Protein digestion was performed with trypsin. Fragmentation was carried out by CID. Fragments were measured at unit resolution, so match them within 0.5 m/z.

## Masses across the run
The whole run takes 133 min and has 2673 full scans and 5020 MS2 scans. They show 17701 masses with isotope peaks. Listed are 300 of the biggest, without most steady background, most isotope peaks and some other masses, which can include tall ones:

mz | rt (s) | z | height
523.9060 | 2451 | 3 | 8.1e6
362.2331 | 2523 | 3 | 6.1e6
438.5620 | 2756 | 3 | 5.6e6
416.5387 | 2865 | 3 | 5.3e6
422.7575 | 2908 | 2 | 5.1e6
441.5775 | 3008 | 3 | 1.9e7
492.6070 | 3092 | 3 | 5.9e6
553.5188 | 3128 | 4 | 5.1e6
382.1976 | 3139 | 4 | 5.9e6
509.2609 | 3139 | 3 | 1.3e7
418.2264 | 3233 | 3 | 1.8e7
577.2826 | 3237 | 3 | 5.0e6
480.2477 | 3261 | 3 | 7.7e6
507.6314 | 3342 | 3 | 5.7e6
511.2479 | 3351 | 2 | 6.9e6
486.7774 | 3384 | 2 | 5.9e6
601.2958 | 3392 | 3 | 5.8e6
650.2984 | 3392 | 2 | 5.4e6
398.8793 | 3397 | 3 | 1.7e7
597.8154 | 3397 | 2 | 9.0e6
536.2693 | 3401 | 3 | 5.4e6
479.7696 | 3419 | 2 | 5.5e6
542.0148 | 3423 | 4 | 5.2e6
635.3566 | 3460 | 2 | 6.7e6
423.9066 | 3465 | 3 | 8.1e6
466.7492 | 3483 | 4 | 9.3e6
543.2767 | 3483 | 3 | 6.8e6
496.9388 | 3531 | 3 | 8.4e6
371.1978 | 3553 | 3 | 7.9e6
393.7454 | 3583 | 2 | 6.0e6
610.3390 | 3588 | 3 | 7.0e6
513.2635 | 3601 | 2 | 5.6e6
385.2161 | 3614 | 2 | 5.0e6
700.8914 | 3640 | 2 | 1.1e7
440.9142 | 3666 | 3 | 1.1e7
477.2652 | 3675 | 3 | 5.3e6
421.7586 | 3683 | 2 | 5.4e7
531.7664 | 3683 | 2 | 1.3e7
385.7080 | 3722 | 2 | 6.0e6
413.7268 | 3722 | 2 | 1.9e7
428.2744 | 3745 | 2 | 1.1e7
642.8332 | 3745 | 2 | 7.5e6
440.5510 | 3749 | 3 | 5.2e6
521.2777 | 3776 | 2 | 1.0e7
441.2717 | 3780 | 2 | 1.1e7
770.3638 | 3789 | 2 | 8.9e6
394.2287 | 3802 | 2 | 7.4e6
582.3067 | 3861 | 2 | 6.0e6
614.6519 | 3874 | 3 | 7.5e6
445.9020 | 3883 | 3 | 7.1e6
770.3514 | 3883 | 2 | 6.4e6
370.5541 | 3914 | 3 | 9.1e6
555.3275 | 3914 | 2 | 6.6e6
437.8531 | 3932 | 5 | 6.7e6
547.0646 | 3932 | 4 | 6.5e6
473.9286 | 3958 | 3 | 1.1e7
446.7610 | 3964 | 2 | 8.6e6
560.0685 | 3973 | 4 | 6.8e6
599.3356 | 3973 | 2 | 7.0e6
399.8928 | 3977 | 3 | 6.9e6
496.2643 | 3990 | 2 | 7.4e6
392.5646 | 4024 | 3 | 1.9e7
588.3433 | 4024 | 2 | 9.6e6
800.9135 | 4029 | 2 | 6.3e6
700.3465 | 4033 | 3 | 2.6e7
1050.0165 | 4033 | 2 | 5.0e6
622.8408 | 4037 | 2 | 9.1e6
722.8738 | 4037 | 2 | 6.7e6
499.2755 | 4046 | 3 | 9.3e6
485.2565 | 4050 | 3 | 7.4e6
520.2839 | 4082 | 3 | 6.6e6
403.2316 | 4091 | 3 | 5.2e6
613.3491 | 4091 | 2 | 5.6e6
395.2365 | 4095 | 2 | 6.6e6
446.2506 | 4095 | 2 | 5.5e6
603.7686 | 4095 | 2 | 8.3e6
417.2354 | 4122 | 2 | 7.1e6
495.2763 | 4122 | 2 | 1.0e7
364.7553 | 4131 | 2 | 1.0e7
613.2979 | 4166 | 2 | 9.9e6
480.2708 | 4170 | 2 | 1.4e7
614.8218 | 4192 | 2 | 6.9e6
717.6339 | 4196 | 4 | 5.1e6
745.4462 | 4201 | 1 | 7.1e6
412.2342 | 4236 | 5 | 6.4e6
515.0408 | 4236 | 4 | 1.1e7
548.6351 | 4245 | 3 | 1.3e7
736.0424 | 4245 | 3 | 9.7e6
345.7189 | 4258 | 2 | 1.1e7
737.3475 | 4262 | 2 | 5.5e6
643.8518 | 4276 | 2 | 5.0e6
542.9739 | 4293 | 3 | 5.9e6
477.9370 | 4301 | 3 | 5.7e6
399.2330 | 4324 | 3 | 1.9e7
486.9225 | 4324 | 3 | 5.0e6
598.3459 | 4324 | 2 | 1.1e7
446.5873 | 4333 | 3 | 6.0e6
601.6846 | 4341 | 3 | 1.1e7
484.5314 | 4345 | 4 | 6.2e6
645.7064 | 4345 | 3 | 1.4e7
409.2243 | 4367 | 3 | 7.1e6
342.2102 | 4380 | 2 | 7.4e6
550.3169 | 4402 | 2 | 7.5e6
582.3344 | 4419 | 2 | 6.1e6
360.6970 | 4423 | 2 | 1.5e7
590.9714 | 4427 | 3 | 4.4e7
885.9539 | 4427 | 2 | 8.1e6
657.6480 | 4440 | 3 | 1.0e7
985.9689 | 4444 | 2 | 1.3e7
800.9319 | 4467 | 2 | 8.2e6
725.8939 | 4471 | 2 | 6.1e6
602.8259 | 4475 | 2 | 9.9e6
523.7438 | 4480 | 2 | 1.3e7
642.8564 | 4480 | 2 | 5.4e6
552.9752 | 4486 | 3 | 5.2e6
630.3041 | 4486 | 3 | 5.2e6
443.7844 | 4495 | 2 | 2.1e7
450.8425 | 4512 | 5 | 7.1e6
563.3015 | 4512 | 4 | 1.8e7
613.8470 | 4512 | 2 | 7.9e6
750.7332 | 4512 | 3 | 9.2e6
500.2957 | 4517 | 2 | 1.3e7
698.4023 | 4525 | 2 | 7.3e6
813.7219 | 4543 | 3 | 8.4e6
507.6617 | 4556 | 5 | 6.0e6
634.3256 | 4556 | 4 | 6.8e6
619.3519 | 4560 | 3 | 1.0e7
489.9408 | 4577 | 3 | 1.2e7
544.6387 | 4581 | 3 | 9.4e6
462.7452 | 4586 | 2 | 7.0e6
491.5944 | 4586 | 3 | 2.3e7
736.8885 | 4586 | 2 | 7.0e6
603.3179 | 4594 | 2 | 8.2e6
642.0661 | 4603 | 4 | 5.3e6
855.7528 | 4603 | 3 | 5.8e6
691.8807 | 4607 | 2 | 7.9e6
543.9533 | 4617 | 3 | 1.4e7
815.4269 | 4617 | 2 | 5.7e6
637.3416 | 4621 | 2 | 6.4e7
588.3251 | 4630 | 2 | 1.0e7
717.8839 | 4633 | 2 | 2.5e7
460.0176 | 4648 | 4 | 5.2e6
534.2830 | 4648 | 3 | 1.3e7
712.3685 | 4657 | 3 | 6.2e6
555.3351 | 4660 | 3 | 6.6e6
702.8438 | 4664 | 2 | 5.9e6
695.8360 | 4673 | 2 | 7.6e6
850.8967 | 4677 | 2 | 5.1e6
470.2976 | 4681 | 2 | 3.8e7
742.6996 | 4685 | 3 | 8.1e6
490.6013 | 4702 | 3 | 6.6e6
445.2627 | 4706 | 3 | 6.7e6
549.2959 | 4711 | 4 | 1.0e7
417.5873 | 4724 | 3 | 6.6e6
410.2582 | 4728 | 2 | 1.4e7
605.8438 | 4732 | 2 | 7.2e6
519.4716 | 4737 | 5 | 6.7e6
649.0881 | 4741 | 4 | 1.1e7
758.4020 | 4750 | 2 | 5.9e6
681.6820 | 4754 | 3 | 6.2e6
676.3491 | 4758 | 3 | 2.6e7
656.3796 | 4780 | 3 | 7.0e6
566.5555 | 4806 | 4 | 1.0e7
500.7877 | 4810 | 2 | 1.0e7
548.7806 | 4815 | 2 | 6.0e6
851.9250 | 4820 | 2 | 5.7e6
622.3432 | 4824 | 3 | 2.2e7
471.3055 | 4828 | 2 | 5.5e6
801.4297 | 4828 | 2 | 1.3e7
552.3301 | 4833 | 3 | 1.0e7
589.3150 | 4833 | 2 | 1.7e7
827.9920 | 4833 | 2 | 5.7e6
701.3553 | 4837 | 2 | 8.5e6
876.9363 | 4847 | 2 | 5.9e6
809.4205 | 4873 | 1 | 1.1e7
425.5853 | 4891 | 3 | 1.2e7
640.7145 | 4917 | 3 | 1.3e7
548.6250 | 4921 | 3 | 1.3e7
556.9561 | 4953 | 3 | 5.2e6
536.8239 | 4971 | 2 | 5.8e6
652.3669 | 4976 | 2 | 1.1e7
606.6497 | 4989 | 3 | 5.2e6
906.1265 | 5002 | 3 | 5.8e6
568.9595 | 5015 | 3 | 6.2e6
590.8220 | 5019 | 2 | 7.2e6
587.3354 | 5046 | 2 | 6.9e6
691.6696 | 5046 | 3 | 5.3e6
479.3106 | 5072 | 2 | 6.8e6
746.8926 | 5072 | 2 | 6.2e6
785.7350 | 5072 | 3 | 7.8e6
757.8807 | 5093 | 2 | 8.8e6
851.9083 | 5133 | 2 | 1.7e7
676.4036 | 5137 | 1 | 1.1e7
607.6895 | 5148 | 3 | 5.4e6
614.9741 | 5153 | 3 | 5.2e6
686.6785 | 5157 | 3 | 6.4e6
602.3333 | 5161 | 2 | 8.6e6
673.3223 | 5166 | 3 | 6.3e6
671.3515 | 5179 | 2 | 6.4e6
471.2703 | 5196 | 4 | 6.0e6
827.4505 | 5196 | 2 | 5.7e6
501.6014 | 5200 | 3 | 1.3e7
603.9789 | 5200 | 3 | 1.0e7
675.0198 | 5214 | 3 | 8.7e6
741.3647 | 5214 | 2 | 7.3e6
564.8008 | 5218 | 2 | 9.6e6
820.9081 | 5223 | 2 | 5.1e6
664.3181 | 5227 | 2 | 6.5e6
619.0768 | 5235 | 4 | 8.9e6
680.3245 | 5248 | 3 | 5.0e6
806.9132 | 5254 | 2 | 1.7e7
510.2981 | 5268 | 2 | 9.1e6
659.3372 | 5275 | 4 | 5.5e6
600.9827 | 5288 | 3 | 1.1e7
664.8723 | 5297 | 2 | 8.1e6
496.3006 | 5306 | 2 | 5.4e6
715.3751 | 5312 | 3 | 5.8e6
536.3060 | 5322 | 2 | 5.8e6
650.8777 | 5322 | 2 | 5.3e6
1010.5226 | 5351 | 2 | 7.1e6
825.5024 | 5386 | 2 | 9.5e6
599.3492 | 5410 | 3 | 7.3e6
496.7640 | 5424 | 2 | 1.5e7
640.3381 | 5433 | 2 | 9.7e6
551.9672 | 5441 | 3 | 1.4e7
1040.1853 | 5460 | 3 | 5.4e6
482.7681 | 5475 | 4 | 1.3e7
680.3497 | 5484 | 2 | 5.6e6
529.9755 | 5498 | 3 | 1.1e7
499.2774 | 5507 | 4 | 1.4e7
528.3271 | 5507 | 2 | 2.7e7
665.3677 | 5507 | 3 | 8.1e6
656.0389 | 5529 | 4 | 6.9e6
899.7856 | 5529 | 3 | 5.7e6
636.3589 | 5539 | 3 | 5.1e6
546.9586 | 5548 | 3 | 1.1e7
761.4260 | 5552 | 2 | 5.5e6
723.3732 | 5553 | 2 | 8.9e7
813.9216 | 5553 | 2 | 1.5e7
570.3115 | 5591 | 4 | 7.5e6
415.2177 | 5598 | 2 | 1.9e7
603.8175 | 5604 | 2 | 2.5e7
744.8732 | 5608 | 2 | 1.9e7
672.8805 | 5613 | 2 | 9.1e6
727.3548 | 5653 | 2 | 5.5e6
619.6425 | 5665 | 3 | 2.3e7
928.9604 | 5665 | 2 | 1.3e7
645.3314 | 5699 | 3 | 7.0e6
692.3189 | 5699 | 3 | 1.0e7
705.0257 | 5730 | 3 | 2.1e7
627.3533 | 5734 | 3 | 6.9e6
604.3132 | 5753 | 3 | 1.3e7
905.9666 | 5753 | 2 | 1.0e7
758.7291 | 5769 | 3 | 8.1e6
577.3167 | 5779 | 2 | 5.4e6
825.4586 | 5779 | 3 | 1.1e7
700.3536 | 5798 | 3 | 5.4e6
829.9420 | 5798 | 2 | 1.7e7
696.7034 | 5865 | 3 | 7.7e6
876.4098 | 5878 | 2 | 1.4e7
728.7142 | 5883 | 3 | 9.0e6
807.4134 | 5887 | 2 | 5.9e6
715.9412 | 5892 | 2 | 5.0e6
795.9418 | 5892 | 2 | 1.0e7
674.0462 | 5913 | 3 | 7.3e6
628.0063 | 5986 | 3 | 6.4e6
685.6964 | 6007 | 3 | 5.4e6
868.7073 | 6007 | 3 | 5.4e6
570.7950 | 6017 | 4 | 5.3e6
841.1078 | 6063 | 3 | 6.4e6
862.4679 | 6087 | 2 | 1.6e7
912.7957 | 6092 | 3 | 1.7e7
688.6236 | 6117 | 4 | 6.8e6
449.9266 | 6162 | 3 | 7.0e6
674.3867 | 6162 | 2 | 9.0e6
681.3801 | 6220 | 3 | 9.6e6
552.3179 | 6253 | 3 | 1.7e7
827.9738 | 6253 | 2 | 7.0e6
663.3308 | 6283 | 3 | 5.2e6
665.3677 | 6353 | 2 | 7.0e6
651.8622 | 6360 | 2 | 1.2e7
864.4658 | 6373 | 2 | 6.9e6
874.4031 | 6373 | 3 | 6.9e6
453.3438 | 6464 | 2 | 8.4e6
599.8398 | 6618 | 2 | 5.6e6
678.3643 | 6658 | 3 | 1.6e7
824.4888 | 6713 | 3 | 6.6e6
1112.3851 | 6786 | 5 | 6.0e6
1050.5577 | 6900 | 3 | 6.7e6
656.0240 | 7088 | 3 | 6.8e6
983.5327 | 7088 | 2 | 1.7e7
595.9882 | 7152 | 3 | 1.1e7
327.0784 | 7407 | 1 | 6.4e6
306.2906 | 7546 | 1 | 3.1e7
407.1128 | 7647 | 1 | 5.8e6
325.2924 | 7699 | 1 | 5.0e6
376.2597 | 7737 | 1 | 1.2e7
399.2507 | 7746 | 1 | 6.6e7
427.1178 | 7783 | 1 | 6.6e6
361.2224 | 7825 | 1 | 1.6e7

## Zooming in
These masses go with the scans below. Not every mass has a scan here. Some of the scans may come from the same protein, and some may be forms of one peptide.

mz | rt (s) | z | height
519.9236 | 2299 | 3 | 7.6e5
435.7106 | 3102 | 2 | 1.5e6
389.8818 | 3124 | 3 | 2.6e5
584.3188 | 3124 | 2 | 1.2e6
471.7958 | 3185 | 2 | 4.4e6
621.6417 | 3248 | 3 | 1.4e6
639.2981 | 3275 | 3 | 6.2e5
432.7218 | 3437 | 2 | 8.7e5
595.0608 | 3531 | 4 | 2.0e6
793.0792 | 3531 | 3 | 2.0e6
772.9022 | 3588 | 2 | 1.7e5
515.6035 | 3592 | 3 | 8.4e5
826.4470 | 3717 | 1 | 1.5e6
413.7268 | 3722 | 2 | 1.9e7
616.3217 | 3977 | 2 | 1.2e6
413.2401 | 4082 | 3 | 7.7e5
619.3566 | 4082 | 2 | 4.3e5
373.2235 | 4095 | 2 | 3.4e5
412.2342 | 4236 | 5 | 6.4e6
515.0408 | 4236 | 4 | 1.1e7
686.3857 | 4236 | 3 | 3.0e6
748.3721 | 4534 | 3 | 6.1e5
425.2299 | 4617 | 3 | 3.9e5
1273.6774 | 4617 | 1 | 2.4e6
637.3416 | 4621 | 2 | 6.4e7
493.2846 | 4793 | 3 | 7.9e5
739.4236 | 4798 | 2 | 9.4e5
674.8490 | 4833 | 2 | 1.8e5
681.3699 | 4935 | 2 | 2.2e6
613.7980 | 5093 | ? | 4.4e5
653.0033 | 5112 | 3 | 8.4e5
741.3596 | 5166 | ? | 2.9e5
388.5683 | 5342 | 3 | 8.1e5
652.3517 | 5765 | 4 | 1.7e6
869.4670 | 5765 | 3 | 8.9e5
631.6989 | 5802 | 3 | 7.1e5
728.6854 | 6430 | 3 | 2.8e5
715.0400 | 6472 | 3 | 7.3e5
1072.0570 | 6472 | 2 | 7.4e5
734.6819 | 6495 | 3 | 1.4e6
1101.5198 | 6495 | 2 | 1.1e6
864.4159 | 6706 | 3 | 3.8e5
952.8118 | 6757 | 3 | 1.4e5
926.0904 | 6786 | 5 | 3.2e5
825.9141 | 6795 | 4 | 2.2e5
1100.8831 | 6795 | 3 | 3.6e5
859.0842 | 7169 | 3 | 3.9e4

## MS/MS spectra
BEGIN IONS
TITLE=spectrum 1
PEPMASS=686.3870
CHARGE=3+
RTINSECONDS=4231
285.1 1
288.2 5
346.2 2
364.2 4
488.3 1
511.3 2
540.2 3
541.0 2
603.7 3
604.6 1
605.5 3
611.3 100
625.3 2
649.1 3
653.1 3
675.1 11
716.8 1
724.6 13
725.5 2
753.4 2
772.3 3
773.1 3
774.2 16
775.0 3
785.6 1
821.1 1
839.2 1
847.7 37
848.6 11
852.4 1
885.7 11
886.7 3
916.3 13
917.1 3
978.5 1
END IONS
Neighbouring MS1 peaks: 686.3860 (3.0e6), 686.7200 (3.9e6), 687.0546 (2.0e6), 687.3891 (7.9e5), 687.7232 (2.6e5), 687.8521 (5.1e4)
What each peak is: 288.2 is y2 | 625.3 is y5 | 753.4 is y6 | 540.2 is y9(2+) | 724.6 is y12(2+) | 774.2 is y13(2+) | 847.7 is y14(2+) | 916.3 is y15(2+) | 611.3 is y15(3+) | 364.2 is b3 | 511.3 is b4 | 978.5 is b8 | 603.7 is b10(2+) | 653.1 is b11(2+) | 885.7 is b15(2+) | 346.2 is b3-H2O
Hits:
#1 LIHFVPRDNIVQHAELR, 0.99

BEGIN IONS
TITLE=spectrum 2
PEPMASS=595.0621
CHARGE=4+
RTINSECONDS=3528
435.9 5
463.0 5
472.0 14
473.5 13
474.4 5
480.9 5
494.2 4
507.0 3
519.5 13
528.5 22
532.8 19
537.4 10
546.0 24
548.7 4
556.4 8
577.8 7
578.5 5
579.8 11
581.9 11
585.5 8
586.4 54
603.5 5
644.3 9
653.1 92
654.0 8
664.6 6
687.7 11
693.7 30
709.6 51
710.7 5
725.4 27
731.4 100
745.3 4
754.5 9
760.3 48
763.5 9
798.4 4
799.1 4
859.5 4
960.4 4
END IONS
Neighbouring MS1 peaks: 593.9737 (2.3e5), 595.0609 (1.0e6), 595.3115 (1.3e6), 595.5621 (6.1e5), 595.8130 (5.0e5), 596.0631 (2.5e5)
What each peak is: 546.0 is y11(2+) | 603.5 is y12(2+) | 653.1 is y13(2+) | 709.6 is y14(2+) | 693.7 is y20(3+) | 731.4 is y21(3+) | 859.5 is b8 | 960.4 is b9 | 480.9 is b9(2+) | 537.4 is b10(2+) or y11-NH3(2+) | 644.3 is b6 or b12(2+) | 760.3 is y15(2+) or y22(3+)
Hits:
#1 VSISKENTTIVDGSGAKTDIEGR, 0.99

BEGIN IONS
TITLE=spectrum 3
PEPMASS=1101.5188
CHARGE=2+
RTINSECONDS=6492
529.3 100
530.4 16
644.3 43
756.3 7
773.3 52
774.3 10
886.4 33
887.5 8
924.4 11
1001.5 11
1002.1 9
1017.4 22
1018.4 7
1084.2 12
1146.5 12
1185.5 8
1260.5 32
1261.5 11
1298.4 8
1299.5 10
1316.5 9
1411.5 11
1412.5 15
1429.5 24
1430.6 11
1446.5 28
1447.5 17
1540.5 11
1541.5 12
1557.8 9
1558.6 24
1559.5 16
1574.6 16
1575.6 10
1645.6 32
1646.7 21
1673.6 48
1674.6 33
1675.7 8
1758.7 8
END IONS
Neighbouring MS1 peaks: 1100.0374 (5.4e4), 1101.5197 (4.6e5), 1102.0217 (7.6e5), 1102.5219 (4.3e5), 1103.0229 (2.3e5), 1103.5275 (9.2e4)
What each peak is: 529.3 is y4 | 644.3 is y5 | 773.3 is y6 | 886.4 is y7 | 1017.4 is y8 | 1146.5 is y9 | 1260.5 is y10 | 1446.5 is y11 | 1574.6 is y12 | 1645.6 is y13 | 1758.7 is y14 | 1001.5 is y16(2+) | 1185.5 is b10 | 1316.5 is b11 | 1429.5 is b12 | 1558.6 is b13 | 1673.6 is b14 | 924.4 is b8-H2O | 1298.4 is b11-H2O | 1299.5 is b11-NH3 | 1411.5 is b12-H2O | 1412.5 is b12-NH3 | 1540.5 is b13-H2O | 1541.5 is b13-NH3 | 530.4 is y4 isotope | 774.3 is y6 isotope | 887.5 is y7 isotope | 1018.4 is y8 isotope | 1261.5 is y10 isotope | 1430.6 is b12 isotope | 1447.5 is y11 isotope | 1559.5 is b13 isotope | 1575.6 is y12 isotope | 1646.7 is y13 isotope | 1674.6 is b14 isotope
Hits:
#1 TVGWIAQWNEMIEDPEQR, 0.99

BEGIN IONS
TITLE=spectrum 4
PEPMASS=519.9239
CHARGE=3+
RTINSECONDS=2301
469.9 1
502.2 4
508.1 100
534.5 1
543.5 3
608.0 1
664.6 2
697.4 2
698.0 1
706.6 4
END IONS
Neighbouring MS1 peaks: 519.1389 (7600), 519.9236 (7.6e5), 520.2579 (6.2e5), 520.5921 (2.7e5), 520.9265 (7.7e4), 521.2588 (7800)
What each peak is: 543.5 is y8(2+) | 697.4 is b11-H2O(2+)
Hits:
#1 ETLEFHHDKHHK, 0.90

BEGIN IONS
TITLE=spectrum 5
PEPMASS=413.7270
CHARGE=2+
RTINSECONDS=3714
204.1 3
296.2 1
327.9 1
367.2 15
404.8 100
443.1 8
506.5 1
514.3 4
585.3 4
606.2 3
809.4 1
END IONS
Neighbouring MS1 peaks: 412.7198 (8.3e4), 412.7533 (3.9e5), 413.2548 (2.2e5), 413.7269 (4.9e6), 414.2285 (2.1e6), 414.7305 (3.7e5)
What each peak is: 204.1 is y2 | 367.2 is y3 | 514.3 is y4 | 585.3 is y5 | 296.2 is b3-NH3 | 443.1 is b4-NH3 | 606.2 is b5-NH3 | 404.8 is precursor-H2O(2+)
Hits:
#1 QIAFYGK, 0.99

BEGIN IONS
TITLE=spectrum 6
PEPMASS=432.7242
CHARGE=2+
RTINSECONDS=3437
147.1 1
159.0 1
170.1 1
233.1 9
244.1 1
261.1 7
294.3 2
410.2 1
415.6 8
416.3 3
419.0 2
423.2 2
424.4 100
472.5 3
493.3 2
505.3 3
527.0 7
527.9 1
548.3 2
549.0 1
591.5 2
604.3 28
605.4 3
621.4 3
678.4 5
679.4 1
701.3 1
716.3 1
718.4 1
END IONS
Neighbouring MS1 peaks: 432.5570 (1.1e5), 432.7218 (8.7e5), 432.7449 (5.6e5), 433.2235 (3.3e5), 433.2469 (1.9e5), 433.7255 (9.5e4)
What each peak is: 147.1 is y1 | 621.4 is y5 | 678.4 is y6 | 604.3 is y5-NH3 | 605.4 is y5-NH3 isotope | 679.4 is y6 isotope
Hits:
#1 WGQQAFK, 0.85
#2 something unlisted, 0.15

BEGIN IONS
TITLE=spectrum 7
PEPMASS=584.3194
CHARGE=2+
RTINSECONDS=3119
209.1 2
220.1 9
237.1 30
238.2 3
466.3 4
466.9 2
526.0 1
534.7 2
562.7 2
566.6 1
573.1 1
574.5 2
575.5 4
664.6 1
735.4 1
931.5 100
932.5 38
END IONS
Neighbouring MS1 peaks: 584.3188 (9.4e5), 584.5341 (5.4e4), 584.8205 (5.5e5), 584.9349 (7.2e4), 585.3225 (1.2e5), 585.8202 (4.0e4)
What each peak is: 931.5 is y8 | 466.3 is y8(2+) | 534.7 is y9(2+) | 237.1 is b2 | 220.1 is b2-NH3 | 209.1 is a2 | 575.5 is precursor-H2O(2+) | 932.5 is y8 isotope
Hits:
#1 VHPVTNTIMR, 0.90

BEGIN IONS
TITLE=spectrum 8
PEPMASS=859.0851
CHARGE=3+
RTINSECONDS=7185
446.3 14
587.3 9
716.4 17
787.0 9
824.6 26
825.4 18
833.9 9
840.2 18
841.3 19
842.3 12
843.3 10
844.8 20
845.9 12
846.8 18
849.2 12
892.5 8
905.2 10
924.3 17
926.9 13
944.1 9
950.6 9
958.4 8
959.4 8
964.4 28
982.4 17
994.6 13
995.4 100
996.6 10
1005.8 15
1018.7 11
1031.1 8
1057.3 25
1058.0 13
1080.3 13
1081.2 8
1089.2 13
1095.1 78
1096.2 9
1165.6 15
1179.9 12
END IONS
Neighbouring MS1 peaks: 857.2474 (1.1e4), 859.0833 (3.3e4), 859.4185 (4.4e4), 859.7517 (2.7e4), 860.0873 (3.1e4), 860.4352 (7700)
What each peak is: 587.3 is y5 | 892.5 is y8 | 1005.8 is y9 | 964.4 is b8 | 924.3 is b16(2+) | 995.4 is b18(2+) | 1165.6 is b21(2+) | 950.6 is b17-H2O(2+)
Hits:
#1 AQEIYIVM[Oxidation]SGEMMALYAANNIAR, 0.35
#2 AQEIYIVMSGEM[Oxidation]MALYAANNIAR, 0.15
#3 AQEIYIVMSGEMM[Oxidation]ALYAANNIAR, 0.10
#4 something unlisted, 0.40
Too few site-determining ions to place the modification firmly.

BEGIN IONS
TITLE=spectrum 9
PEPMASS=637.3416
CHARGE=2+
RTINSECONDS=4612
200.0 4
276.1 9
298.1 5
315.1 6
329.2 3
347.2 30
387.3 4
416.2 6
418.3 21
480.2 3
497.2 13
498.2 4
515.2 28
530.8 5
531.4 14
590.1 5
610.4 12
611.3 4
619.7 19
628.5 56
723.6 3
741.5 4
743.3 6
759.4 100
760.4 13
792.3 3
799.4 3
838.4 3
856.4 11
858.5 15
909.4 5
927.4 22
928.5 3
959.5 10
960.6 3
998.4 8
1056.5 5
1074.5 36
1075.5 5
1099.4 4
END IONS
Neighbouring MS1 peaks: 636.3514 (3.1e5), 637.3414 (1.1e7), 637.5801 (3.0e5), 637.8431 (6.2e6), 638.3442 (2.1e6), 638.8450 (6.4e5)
What each peak is: 276.1 is y2 | 347.2 is y3 | 418.3 is y4 | 531.4 is y5 | 759.4 is y7 | 858.5 is y8 | 959.5 is y9 | 480.2 is y9(2+) | 1074.5 is y10 | 200.0 is b2 | 315.1 is b3 | 416.2 is b4 | 515.2 is b5 | 743.3 is b7 | 856.4 is b8 | 927.4 is b9 | 998.4 is b10 | 329.2 is y3-H2O | 741.5 is y7-H2O | 1056.5 is y10-H2O | 298.1 is b3-NH3 | 497.2 is b5-H2O | 610.4 is b6-H2O | 838.4 is b8-H2O | 909.4 is b9-H2O | 628.5 is precursor-H2O(2+) | 760.4 is y7 isotope | 928.5 is b9 isotope | 960.6 is y9 isotope | 1075.5 is y10 isotope
Hits:
#1 AQDTVLDLAATR, 0.99

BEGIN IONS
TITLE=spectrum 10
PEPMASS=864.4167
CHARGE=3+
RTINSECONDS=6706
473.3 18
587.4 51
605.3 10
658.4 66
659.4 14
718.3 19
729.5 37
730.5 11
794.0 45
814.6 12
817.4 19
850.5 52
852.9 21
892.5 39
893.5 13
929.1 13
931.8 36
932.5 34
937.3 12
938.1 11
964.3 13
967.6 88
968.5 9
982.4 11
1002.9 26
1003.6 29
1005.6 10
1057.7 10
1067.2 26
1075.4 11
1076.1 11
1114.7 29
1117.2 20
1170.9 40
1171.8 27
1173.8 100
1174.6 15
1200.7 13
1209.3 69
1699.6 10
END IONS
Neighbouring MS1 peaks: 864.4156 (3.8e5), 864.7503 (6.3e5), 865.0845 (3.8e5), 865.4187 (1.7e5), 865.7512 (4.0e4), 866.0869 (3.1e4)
What each peak is: 473.3 is y4 | 587.4 is y5 | 658.4 is y6 | 729.5 is y7 | 892.5 is y8 | 1005.6 is y9 | 814.6 is y15(2+) | 937.3 is y17(2+) | 1075.4 is y19(2+) | 605.3 is b5 | 718.3 is b6 | 817.4 is b7 | 794.0 is b14(2+) | 850.5 is b15(2+) | 931.8 is b16(2+) | 967.6 is b17(2+) | 1002.9 is b18(2+) | 1117.2 is b20(2+) | 1173.8 is b21(2+) | 1209.3 is b22(2+) | 659.4 is y6 isotope | 730.5 is y7 isotope | 893.5 is y8 isotope
Hits:
#1 AQEIYIVM[Oxidation]SGEMM[Oxidation]ALYAANNIAR, 0.45
#2 AQEIYIVM[Oxidation]SGEM[Oxidation]MALYAANNIAR, 0.45
#3 AQEIYIVMSGEM[Oxidation]M[Oxidation]ALYAANNIAR, 0.05
Too few site-determining ions to place the modification firmly.

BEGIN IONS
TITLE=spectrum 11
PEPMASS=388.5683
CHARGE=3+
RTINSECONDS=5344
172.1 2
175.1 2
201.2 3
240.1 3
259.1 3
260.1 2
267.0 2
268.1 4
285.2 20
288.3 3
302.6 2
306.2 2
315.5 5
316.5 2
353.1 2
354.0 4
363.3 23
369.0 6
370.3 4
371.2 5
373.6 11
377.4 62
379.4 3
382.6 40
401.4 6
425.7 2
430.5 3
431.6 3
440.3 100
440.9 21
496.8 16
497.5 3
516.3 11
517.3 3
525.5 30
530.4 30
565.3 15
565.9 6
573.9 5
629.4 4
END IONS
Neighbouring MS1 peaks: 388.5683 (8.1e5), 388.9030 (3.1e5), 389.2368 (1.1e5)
What each peak is: 288.3 is y2 | 401.4 is y3 | 516.3 is y4 | 629.4 is y5 | 315.5 is y5(2+) | 440.3 is y7(2+) | 496.8 is y8(2+) | 525.5 is y9(2+) | 172.1 is b2 | 285.2 is b3 | 373.6 is b7-H2O(2+) or b7-NH3(2+)
Hits:
#1 NGLLHIDLLR, 0.99

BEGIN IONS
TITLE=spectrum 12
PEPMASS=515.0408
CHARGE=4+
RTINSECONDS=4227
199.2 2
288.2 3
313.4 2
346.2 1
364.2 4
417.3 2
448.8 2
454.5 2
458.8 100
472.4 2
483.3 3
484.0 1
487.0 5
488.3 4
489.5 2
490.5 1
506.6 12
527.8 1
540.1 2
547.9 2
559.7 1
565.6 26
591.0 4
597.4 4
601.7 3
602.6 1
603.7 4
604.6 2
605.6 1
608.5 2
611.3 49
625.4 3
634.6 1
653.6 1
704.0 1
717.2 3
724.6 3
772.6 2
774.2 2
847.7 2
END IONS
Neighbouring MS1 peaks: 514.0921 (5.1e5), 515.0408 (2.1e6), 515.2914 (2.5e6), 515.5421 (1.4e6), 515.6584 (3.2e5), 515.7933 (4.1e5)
The same neutral mass as scan 1, in a different charge state and at about the same time. Shared peaks include that scan's b3, y2, y5, y12(2+), y13(2+) and y15(3+).
What each peak is: 288.2 is y2 | 488.3 is y4 | 625.4 is y5 | 313.4 is y5(2+) | 724.6 is y12(2+) | 774.2 is y13(2+) | 565.6 is y14(3+) | 611.3 is y15(3+) | 364.2 is b3 | 717.2 is b12(2+) | 489.5 is y4 isotope
Hits:
#1 LIHFVPRDNIVQHAELR, 0.99

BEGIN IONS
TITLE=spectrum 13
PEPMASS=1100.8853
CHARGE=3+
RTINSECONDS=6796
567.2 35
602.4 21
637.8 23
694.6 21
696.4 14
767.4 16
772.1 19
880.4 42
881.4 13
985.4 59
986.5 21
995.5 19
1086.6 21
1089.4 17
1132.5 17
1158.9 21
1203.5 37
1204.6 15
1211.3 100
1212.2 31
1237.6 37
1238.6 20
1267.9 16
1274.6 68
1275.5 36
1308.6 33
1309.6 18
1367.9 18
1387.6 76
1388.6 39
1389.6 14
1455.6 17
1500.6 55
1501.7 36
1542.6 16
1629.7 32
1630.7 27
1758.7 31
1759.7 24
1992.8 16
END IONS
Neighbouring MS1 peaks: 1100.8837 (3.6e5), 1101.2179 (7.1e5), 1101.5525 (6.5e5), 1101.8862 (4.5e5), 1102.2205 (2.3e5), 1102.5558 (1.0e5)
What each peak is: 567.2 is y5 | 696.4 is y6 | 767.4 is y7 | 880.4 is y8 | 995.5 is y9 | 1237.6 is y11 | 1308.6 is y12 | 1455.6 is y13 | 1542.6 is y14 | 772.1 is y14(2+) | 1158.9 is y21(2+) | 1132.5 is b10 | 1203.5 is b11 | 602.4 is b11(2+) | 1274.6 is b12 | 637.8 is b12(2+) | 1387.6 is b13 | 1500.6 is b14 | 1629.7 is b15 | 1758.7 is b16 | 1992.8 is b18 | 1211.3 is b22(2+) | 1267.9 is b23(2+) | 1367.9 is b25(2+) | 985.4 is b9 or b27(3+) | 881.4 is y8 isotope | 1204.6 is b11 isotope | 1238.6 is y11 isotope | 1275.5 is b12 isotope | 1309.6 is y12 isotope | 1388.6 is b13 isotope | 1501.7 is b14 isotope | 1630.7 is b15 isotope | 1759.7 is b16 isotope
Hits:
#1 [Acetyl]-SVATPSREDFAALLEESFAKNDLAEGYVTK, 0.99

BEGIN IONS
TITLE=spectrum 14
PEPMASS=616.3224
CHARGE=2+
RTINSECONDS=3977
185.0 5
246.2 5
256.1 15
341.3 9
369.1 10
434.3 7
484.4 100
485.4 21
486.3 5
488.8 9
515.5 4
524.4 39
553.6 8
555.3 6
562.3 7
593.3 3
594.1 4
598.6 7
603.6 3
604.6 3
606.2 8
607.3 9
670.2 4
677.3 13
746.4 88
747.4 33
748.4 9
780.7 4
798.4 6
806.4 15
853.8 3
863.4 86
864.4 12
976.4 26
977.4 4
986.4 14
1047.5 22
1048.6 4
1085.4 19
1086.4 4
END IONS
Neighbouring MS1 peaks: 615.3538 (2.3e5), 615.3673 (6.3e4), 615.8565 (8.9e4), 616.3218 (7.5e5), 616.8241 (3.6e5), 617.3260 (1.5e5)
What each peak is: 246.2 is y2 | 434.3 is y4 | 562.3 is y5 | 677.3 is y6 | 806.4 is y7 | 863.4 is y8 | 976.4 is y9 | 488.8 is y9(2+) | 1047.5 is y10 | 524.4 is y10(2+) | 185.0 is b2 | 256.1 is b3 | 369.1 is b4 | 555.3 is b6 | 670.2 is b7 | 798.4 is b8 | 986.4 is b10 | 1085.4 is b11 | 341.3 is a4 | 607.3 is precursor-H2O(2+) | 864.4 is y8 isotope | 977.4 is y9 isotope | 1048.6 is y10 isotope | 1086.4 is b11 isotope
Hits:
#1 AIALGEDQGMVK, 0.99

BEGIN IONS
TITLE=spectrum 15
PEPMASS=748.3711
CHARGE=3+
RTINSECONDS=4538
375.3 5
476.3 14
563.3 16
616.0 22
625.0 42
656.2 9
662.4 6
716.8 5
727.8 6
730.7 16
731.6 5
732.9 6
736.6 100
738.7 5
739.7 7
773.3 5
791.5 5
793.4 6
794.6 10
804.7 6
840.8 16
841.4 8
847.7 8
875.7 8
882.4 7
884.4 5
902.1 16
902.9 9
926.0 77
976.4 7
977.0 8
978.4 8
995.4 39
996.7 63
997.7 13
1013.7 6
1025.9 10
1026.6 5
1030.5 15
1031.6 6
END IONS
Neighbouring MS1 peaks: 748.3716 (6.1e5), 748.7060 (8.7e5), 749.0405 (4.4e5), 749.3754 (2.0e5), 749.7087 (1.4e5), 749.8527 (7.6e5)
What each peak is: 375.3 is y3 | 476.3 is y4 | 563.3 is y5 | 662.4 is y6 | 793.4 is y7 | 625.0 is y12(2+) | 794.6 is y15(2+) | 656.2 is b6 | 882.4 is b8 | 995.4 is b9 | 791.5 is b15(2+) | 840.8 is b16(2+) | 884.4 is b17(2+) | 616.0 is y12-H2O(2+) | 978.4 is b9-NH3 | 926.0 is b18-H2O(2+) | 1025.9 is b20-H2O(2+)
Hits:
#1 AQVQNDPEIPAGTEMVSTTVR, 0.90

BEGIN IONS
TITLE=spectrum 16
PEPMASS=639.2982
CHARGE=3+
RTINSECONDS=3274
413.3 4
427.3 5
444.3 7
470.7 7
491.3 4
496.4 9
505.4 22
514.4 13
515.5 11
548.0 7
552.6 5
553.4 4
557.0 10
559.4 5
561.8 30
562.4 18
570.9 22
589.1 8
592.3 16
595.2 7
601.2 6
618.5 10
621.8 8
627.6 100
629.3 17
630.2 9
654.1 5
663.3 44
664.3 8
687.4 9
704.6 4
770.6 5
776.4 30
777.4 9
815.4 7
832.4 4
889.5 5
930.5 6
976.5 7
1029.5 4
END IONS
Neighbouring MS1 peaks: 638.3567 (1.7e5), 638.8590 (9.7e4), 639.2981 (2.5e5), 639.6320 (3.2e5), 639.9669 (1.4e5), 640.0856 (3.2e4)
What each peak is: 491.3 is y4 | 592.3 is y5 | 663.3 is y6 | 776.4 is y7 | 889.5 is y8 | 976.5 is y9 | 629.3 is b5 | 427.3 is b7(2+) | 470.7 is b8(2+) | 570.9 is b10(2+) | 627.6 is b11(2+) | 557.0 is b15(3+) | 505.4 is b9-H2O(2+) | 561.8 is b10-H2O(2+) | 618.5 is b11-H2O(2+) | 630.2 is b5 isotope | 664.3 is y6 isotope | 777.4 is y7 isotope
Hits:
#1 DFNHDSHSSILATDQTK, 0.99

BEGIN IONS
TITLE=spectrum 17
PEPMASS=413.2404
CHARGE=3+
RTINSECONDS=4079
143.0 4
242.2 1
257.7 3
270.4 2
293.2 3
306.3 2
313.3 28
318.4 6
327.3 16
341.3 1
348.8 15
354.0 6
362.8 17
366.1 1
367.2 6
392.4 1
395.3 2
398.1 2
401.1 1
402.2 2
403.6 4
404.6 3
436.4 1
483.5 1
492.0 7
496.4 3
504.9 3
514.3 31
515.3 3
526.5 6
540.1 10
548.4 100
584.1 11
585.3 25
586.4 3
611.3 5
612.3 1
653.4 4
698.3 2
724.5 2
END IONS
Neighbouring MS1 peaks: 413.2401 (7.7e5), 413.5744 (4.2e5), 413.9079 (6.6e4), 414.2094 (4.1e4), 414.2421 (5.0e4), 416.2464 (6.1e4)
Compared with scan 5, the neutral mass is about 411.26 Da heavier. The peaks in common include scan 5's y3, y4 and y5.
What each peak is: 367.2 is y3 | 514.3 is y4 | 257.7 is y4(2+) | 585.3 is y5 | 293.2 is y5(2+) | 698.3 is y6 | 492.0 is y8(2+) | 548.4 is y9(2+) | 584.1 is y10(2+) | 143.0 is b2 | 653.4 is b6 | 327.3 is b6(2+) | 724.5 is b7 | 362.8 is b7(2+) | 540.1 is y9-NH3(2+) | 395.3 is b4-NH3 | 515.3 is y4 isotope | 586.4 is y5 isotope
Hits:
#1 AALRQIAFYGK, 0.99

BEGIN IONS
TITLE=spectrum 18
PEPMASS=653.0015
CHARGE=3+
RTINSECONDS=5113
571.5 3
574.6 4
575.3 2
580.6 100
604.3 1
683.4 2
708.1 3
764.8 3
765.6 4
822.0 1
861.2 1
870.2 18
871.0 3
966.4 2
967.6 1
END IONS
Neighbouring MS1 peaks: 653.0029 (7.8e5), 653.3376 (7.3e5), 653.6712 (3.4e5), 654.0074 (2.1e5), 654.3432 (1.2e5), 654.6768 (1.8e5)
What each peak is: 571.5 is y10(2+) | 708.1 is y12(2+) | 764.8 is y13(2+) | 870.2 is y15(2+) | 580.6 is y15(3+)
Hits:
#1 FAPLNSWPDNVNLDKAR, 0.90

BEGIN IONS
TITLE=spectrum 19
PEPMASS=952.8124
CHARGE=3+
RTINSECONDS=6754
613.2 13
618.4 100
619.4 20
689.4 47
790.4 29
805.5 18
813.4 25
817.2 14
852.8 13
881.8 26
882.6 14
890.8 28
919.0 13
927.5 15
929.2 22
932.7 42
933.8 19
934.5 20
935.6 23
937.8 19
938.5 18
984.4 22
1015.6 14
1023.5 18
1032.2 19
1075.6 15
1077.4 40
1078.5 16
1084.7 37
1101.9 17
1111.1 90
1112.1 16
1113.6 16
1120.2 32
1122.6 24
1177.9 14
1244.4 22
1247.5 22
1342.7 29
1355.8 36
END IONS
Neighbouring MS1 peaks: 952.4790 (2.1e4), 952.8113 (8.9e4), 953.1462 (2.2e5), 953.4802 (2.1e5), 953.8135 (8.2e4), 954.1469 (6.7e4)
What each peak is: 618.4 is y6 | 689.4 is y7 | 790.4 is y8 | 805.5 is y16(2+) | 890.8 is y18(2+) | 1122.6 is y22(2+) | 613.2 is b6 | 1077.4 is b10 | 1247.5 is b12 | 817.2 is b16(2+) | 1084.7 is b21(2+) | 1120.2 is b22(2+) | 1355.8 is b27(2+) | 1113.6 is y22-H2O(2+) | 1111.1 is b22-H2O(2+) | 1075.6 is b21-H2O(2+) or y11-H2O | 619.4 is y6 isotope | 1078.5 is b10 isotope
Hits:
#1 VAEALEYGMIGINTGLMSSETAPFGGIK, 0.90

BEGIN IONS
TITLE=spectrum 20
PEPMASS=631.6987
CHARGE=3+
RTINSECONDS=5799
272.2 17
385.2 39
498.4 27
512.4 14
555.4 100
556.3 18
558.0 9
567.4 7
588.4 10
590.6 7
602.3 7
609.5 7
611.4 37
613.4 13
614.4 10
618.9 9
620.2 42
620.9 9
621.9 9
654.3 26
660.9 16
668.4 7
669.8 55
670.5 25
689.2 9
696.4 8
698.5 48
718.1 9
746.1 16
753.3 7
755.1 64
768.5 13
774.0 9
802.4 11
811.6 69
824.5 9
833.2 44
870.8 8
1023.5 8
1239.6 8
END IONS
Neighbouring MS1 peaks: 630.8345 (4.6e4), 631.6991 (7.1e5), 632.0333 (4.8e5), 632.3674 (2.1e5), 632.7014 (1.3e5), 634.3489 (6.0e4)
What each peak is: 272.2 is y2 | 385.2 is y3 | 498.4 is y4 | 555.4 is y5 | 654.3 is y6 | 870.8 is y8 | 590.6 is y11(2+) | 668.4 is y12(2+) | 718.1 is y13(2+) | 768.5 is y14(2+) | 833.2 is y15(2+) | 1023.5 is b9 | 512.4 is b9(2+) | 1239.6 is b11 | 620.2 is b11(2+) | 669.8 is b12(2+) | 698.5 is b13(2+) | 755.1 is b14(2+) | 696.4 is b6-H2O | 611.4 is b11-H2O(2+) | 660.9 is b12-H2O(2+) | 746.1 is b14-H2O(2+) | 811.6 is b15(2+) or b7 | 556.3 is y5 isotope
Hits:
#1 N[Deamidated]LETVRPIVSEVGLLPR, 0.95

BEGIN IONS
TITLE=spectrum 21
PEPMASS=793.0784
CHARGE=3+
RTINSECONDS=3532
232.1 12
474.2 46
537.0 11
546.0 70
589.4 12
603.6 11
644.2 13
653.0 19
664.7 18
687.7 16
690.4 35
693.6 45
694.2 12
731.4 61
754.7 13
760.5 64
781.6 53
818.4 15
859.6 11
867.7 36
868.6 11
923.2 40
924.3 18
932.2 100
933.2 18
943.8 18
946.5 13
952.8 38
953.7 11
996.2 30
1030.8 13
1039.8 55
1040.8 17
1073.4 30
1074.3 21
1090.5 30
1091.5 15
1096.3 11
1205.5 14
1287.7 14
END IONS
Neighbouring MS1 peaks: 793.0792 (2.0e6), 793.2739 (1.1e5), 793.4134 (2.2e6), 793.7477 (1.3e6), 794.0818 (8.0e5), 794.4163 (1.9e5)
The same neutral mass as scan 2, at another charge and at about the same time. Shared peaks include scan 2's y11(2+), y12(2+), y13(2+), y20(3+) and y21(3+).
What each peak is: 232.1 is y2 | 474.2 is y4 | 589.4 is y5 | 690.4 is y6 | 818.4 is y7 | 946.5 is y9 | 1090.5 is y11 | 546.0 is y11(2+) | 1205.5 is y12 | 603.6 is y12(2+) | 653.0 is y13(2+) | 867.7 is y17(2+) | 932.2 is y18(2+) | 996.2 is y19(2+) | 1039.8 is y20(2+) | 693.6 is y20(3+) | 1096.3 is y21(2+) | 731.4 is y21(3+) | 1287.7 is b12 | 952.8 is b19(2+) | 1073.4 is b21(2+) or b10 | 1091.5 is y11 isotope
Hits:
#1 VSISKENTTIVDGSGAKTDIEGR, 0.99

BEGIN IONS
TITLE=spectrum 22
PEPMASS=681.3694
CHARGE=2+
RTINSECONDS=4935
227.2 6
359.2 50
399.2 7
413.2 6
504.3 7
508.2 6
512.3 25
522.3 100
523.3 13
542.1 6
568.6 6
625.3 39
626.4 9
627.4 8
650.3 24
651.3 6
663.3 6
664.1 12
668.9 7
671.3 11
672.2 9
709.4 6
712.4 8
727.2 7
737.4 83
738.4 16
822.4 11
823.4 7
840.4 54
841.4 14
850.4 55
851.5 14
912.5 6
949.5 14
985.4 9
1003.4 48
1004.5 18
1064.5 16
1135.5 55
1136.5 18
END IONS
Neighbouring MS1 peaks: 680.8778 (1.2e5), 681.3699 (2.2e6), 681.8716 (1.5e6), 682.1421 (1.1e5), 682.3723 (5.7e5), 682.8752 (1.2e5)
What each peak is: 359.2 is y3 | 522.3 is y4 | 650.3 is y5 | 737.4 is y6 | 850.4 is y7 | 949.5 is y8 | 1064.5 is y9 | 1135.5 is y10 | 227.2 is b2 | 413.2 is b4 | 512.3 is b5 | 712.4 is b7 | 840.4 is b8 | 1003.4 is b9 | 504.3 is y4-H2O | 822.4 is b8-H2O | 625.3 is b6 or y11(2+) | 523.3 is y4 isotope | 651.3 is y5 isotope | 738.4 is y6 isotope | 841.4 is b8 isotope | 851.5 is y7 isotope | 1004.5 is b9 isotope | 1136.5 is y10 isotope
Hits:
#1 LIADVLSQYPDK, 0.99

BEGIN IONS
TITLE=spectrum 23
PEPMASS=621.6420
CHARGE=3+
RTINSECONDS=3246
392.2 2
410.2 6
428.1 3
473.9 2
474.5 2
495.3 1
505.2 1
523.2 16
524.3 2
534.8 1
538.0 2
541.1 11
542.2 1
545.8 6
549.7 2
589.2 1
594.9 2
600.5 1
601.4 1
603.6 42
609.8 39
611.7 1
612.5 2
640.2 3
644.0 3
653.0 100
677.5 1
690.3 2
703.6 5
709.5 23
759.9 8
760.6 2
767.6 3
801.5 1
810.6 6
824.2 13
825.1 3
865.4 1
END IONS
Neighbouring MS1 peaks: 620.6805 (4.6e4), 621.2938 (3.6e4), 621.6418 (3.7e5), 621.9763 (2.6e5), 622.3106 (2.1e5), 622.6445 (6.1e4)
Relative to scan 21, the neutral mass is about 514.31 Da lighter. Shared peaks include that scan's y11(2+), y12(2+) and y13(2+).
What each peak is: 473.9 is y9(2+) | 545.8 is y11(2+) | 603.6 is y12(2+) | 653.0 is y13(2+) | 709.5 is y14(2+) | 759.9 is y15(2+) | 810.6 is y16(2+) | 523.2 is b11(2+) | 644.0 is y13-H2O(2+) | 428.1 is b4-H2O | 640.2 is b6-H2O
Hits:
#1 ENTTIVDGSGAKTDIEGR, 0.99

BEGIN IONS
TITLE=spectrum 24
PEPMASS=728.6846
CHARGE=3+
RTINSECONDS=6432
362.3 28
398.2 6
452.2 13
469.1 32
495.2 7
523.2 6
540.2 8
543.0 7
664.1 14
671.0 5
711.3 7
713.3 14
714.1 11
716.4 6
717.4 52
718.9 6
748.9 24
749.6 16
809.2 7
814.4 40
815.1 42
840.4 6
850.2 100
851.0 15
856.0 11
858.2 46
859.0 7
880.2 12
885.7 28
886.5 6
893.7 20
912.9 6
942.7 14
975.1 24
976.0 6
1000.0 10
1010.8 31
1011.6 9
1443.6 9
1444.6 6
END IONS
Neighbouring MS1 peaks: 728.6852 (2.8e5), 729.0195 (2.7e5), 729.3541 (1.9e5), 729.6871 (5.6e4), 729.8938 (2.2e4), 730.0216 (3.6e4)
What each peak is: 452.2 is y4 | 362.3 is y6(2+) | 543.0 is y9(2+) | 664.1 is y11(2+) | 713.3 is y12(2+) | 748.9 is y13(2+) | 814.4 is y14(2+) | 850.2 is y15(2+) | 885.7 is y16(2+) | 942.7 is y17(2+) | 1000.0 is y18(2+) | 809.2 is b15(2+) | 398.2 is b4-NH3 | 540.2 is b6-NH3 | 840.4 is b9-H2O | 1443.6 is b14-H2O | 893.7 is b17-H2O(2+) | 975.1 is b18-H2O(2+) | 1010.8 is b19-H2O(2+) | 469.1 is b5-NH3 or y8(2+) | 858.2 is b9 or b16-H2O(2+)
Hits:
#1 QGDNAAMAVIEFVDRDAYAK, 0.99

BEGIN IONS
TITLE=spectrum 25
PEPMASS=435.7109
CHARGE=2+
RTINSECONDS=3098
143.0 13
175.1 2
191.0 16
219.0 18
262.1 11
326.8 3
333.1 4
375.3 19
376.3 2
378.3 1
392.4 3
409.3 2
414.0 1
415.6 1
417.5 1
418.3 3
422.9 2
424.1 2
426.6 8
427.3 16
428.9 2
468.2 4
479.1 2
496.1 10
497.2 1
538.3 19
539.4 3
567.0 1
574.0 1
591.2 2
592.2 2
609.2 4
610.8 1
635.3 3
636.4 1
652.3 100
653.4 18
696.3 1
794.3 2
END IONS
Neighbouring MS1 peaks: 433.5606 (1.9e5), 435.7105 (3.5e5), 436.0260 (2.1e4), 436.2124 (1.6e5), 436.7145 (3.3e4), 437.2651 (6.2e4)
What each peak is: 175.1 is y1 | 262.1 is y2 | 375.3 is y3 | 538.3 is y4 | 652.3 is y5 | 326.8 is y5(2+) | 392.4 is y6(2+) | 219.0 is b2 | 333.1 is b3 | 496.1 is b4 | 609.2 is b5 | 696.3 is b6 | 635.3 is y5-NH3 | 191.0 is a2 | 468.2 is a4 | 426.6 is precursor-H2O(2+) | 376.3 is y3 isotope | 497.2 is b4 isotope | 539.4 is y4 isotope | 636.4 is y5-NH3 isotope | 653.4 is y5 isotope
Hits:
#1 SMNYISR, 0.99

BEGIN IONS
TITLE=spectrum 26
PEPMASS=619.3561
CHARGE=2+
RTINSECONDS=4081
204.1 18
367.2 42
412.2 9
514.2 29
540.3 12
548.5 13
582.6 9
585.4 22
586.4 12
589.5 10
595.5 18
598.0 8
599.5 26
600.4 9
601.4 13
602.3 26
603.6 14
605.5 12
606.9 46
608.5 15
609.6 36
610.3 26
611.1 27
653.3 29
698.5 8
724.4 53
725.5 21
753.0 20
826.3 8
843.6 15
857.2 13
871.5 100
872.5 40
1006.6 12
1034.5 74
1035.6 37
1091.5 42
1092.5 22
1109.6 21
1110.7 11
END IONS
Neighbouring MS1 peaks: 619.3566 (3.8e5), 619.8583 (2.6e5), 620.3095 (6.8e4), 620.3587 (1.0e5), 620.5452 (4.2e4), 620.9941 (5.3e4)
The same neutral mass as scan 17, at another charge and at about the same time. The peaks in common include scan 17's b6, b7, y3, y4, y6 and y9(2+).
What each peak is: 204.1 is y2 | 367.2 is y3 | 514.2 is y4 | 698.5 is y6 | 826.3 is y7 | 548.5 is y9(2+) | 412.2 is b4 | 540.3 is b5 | 653.3 is b6 | 724.4 is b7 | 871.5 is b8 | 1034.5 is b9 | 1091.5 is b10 | 1006.6 is a9 | 725.5 is b7 isotope | 872.5 is b8 isotope | 1035.6 is b9 isotope | 1092.5 is b10 isotope
Hits:
#1 AALRQIAFYGK, 0.99

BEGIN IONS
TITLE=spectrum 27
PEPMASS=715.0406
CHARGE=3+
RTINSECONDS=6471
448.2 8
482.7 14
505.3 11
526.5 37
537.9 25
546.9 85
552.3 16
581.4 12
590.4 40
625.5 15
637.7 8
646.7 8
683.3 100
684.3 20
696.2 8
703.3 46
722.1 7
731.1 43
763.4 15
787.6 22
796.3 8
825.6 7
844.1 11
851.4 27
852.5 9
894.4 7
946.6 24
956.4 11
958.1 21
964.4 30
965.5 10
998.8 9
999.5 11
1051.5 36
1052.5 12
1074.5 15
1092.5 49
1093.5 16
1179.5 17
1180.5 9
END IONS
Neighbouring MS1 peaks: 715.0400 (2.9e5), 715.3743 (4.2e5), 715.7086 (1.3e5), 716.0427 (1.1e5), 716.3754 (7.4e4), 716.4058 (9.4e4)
What each peak is: 448.2 is y4 | 505.3 is y5 | 763.4 is y7 | 894.4 is y8 | 1092.5 is y10 | 546.9 is y10(2+) | 1179.5 is y11 | 590.4 is y11(2+) | 646.7 is y12(2+) | 731.1 is y14(2+) | 796.3 is y15(2+) | 552.3 is b5 | 683.3 is b6 | 851.4 is b8 | 964.4 is b9 | 482.7 is b9(2+) | 1051.5 is b10 | 526.5 is b10(2+) | 625.5 is b12(2+) | 998.8 is b19(2+) | 1074.5 is y10-H2O | 537.9 is y10-H2O(2+) | 581.4 is y11-H2O(2+) | 637.7 is y12-H2O(2+) | 958.1 is y18-H2O(2+) | 946.6 is b18-H2O(2+) | 684.3 is b6 isotope | 852.5 is b8 isotope | 965.5 is b9 isotope | 1052.5 is b10 isotope | 1093.5 is y10 isotope | 1180.5 is y11 isotope
Hits:
#1 PIDILMPALSPTMEEGTLSK, 0.99

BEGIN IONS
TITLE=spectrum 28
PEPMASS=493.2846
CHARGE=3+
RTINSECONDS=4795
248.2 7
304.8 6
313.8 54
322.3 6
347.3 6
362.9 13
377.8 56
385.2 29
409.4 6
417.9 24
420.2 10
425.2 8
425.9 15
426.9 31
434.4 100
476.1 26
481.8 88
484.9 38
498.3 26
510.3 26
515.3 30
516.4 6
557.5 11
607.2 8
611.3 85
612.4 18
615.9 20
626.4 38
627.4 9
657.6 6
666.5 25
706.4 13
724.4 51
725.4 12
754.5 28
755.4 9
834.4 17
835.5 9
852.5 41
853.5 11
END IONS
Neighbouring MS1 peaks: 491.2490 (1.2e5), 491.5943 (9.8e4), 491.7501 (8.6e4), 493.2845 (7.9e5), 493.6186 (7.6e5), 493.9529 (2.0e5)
What each peak is: 248.2 is y2 | 347.3 is y3 | 510.3 is y4 | 611.3 is y5 | 724.4 is y6 | 362.9 is y6(2+) | 852.5 is y7 | 426.9 is y7(2+) | 385.2 is b3 | 498.3 is b4 | 626.4 is b5 | 313.8 is b5(2+) | 754.5 is b6 | 377.8 is b6(2+) | 434.4 is b7(2+) | 484.9 is b8(2+) | 615.9 is b10(2+) | 666.5 is b11(2+) | 706.4 is y6-H2O | 417.9 is y7-H2O(2+) | 425.2 is b7-H2O(2+) | 557.5 is b9-H2O(2+) | 657.6 is b11-H2O(2+) | 612.4 is y5 isotope | 627.4 is b5 isotope | 725.4 is y6 isotope | 755.4 is b6 isotope | 853.5 is y7 isotope
Hits:
#1 RLN[Deamidated]LQQLTYVTK, 0.98

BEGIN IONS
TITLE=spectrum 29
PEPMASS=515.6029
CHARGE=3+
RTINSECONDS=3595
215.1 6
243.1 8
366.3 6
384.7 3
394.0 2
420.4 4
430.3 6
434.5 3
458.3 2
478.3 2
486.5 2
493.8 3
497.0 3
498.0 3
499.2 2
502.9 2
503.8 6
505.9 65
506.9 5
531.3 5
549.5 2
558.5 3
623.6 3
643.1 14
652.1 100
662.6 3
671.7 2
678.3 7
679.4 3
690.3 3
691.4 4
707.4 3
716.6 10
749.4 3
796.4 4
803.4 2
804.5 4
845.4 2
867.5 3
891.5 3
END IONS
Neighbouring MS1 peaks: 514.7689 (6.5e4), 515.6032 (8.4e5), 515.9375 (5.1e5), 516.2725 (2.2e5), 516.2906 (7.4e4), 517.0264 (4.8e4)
What each peak is: 430.3 is y4 | 531.3 is y5 | 678.3 is y6 | 749.4 is y7 | 652.1 is y13(2+) | 716.6 is y14(2+) | 243.1 is b2 | 796.4 is b8 | 867.5 is b9 | 558.5 is b11(2+) | 643.1 is y13-H2O(2+) | 215.1 is a2
Hits:
#1 IEGPDKGVAFTPEGK, 0.99

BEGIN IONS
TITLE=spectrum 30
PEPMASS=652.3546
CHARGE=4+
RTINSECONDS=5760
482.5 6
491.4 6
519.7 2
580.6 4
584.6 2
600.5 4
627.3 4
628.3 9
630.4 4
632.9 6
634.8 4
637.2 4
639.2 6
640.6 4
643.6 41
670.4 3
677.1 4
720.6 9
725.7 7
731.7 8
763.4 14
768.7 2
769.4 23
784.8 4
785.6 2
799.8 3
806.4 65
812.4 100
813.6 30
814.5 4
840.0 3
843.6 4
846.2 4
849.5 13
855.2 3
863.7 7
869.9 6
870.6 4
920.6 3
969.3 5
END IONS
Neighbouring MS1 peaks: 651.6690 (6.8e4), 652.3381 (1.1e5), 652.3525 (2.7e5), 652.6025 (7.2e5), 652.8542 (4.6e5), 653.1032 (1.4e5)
What each peak is: 720.6 is y13(2+) | 769.4 is y21(3+) | 670.4 is b6 | 628.3 is b12(2+)
Hits:
#1 ATEIRVPTLGESVSEATVGTWFKK, 0.99

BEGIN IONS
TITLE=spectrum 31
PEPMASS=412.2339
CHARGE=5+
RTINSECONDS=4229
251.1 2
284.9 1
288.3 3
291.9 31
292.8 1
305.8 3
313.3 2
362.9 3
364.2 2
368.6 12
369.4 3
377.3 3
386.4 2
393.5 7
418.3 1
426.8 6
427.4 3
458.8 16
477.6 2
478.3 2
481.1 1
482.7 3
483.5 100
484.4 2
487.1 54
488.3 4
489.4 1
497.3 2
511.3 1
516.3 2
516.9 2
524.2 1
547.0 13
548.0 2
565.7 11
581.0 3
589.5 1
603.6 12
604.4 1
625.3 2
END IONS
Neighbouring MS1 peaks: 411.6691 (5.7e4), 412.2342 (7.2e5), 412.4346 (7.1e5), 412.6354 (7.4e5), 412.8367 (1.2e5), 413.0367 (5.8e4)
The same neutral mass as scan 12, at another charge and at about the same time. The peaks in common include that scan's b3, y2, y5 and y14(3+).
What each peak is: 288.3 is y2 | 625.3 is y5 | 565.7 is y14(3+) | 364.2 is b3 | 547.0 is b9(2+) | 603.6 is b10(2+) | 483.5 is y8(2+) or y12(3+)
Hits:
#1 LIHFVPRDNIVQHAELR, 0.99

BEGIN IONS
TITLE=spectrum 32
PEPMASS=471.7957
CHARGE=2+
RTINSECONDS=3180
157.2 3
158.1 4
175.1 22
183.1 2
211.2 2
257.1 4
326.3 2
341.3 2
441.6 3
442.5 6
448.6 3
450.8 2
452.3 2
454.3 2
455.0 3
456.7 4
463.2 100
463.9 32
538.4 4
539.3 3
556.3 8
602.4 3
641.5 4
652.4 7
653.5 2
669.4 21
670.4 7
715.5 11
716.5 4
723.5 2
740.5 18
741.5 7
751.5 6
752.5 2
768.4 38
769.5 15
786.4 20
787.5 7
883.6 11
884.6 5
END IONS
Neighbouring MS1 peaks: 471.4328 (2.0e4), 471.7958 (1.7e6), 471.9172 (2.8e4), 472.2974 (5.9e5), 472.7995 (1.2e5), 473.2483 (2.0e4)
What each peak is: 175.1 is y1 | 602.4 is y5 | 715.5 is y6 | 786.4 is y7 | 341.3 is b3 | 556.3 is b5 | 669.4 is b6 | 768.4 is b7 | 158.1 is y1-NH3 | 257.1 is y2-NH3 | 211.2 is b2-NH3 | 452.3 is b4-NH3 | 538.4 is b5-H2O | 652.4 is b6-NH3 | 751.5 is b7-NH3 | 641.5 is a6 | 740.5 is a7 | 463.2 is precursor-H2O(2+) | 653.5 is b6-NH3 isotope | 670.4 is b6 isotope | 716.5 is y6 isotope | 752.5 is b7-NH3 isotope | 769.5 is b7 isotope | 787.5 is y7 isotope
Hits:
#1 RALQSLVR, 0.99

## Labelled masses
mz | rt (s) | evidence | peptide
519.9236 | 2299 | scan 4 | ETLEFHHDKHHK
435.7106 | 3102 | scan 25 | SMNYISR
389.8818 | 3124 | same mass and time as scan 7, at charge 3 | VHPVTNTIMR
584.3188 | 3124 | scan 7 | VHPVTNTIMR
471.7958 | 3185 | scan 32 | RALQSLVR
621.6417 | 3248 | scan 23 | ENTTIVDGSGAKTDIEGR
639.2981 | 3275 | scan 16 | DFNHDSHSSILATDQTK
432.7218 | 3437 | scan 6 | WGQQAFK
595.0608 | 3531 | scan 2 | VSISKENTTIVDGSGAKTDIEGR
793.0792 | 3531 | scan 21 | VSISKENTTIVDGSGAKTDIEGR
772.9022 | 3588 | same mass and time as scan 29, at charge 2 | IEGPDKGVAFTPEGK
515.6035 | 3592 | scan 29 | IEGPDKGVAFTPEGK
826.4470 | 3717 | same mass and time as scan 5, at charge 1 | QIAFYGK
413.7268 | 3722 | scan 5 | QIAFYGK
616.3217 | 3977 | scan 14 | AIALGEDQGMVK
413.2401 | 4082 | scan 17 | AALRQIAFYGK
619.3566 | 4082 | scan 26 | AALRQIAFYGK
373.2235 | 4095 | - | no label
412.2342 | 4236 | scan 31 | LIHFVPRDNIVQHAELR
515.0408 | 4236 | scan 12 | LIHFVPRDNIVQHAELR
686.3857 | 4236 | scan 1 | LIHFVPRDNIVQHAELR
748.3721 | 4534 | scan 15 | AQVQNDPEIPAGTEMVSTTVR
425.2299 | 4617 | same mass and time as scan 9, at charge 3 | AQDTVLDLAATR
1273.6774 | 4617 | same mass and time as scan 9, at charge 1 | AQDTVLDLAATR
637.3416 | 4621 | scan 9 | AQDTVLDLAATR
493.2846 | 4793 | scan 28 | RLN[Deamidated]LQQLTYVTK
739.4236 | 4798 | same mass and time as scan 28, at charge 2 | RLN[Deamidated]LQQLTYVTK
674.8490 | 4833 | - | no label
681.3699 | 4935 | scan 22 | LIADVLSQYPDK
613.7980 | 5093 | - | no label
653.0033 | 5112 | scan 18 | FAPLNSWPDNVNLDKAR
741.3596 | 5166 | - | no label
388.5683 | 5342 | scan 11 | NGLLHIDLLR
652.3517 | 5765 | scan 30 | ATEIRVPTLGESVSEATVGTWFKK
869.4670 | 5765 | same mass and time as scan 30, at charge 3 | ATEIRVPTLGESVSEATVGTWFKK
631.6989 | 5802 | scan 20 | N[Deamidated]LETVRPIVSEVGLLPR
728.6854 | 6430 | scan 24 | QGDNAAMAVIEFVDRDAYAK
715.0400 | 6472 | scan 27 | PIDILMPALSPTMEEGTLSK
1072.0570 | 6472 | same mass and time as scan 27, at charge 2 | PIDILMPALSPTMEEGTLSK
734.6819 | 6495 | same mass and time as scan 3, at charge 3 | TVGWIAQWNEMIEDPEQR
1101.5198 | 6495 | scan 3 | TVGWIAQWNEMIEDPEQR
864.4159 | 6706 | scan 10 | AQEIYIVM[Oxidation]SGEMM[Oxidation]ALYAANNIAR (site uncertain)
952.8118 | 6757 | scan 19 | VAEALEYGMIGINTGLMSSETAPFGGIK
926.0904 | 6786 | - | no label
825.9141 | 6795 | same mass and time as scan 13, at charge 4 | [Acetyl]-SVATPSREDFAALLEESFAKNDLAEGYVTK
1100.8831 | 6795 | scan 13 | [Acetyl]-SVATPSREDFAALLEESFAKNDLAEGYVTK
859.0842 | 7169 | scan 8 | AQEIYIVM[Oxidation]SGEMMALYAANNIAR (only a guess)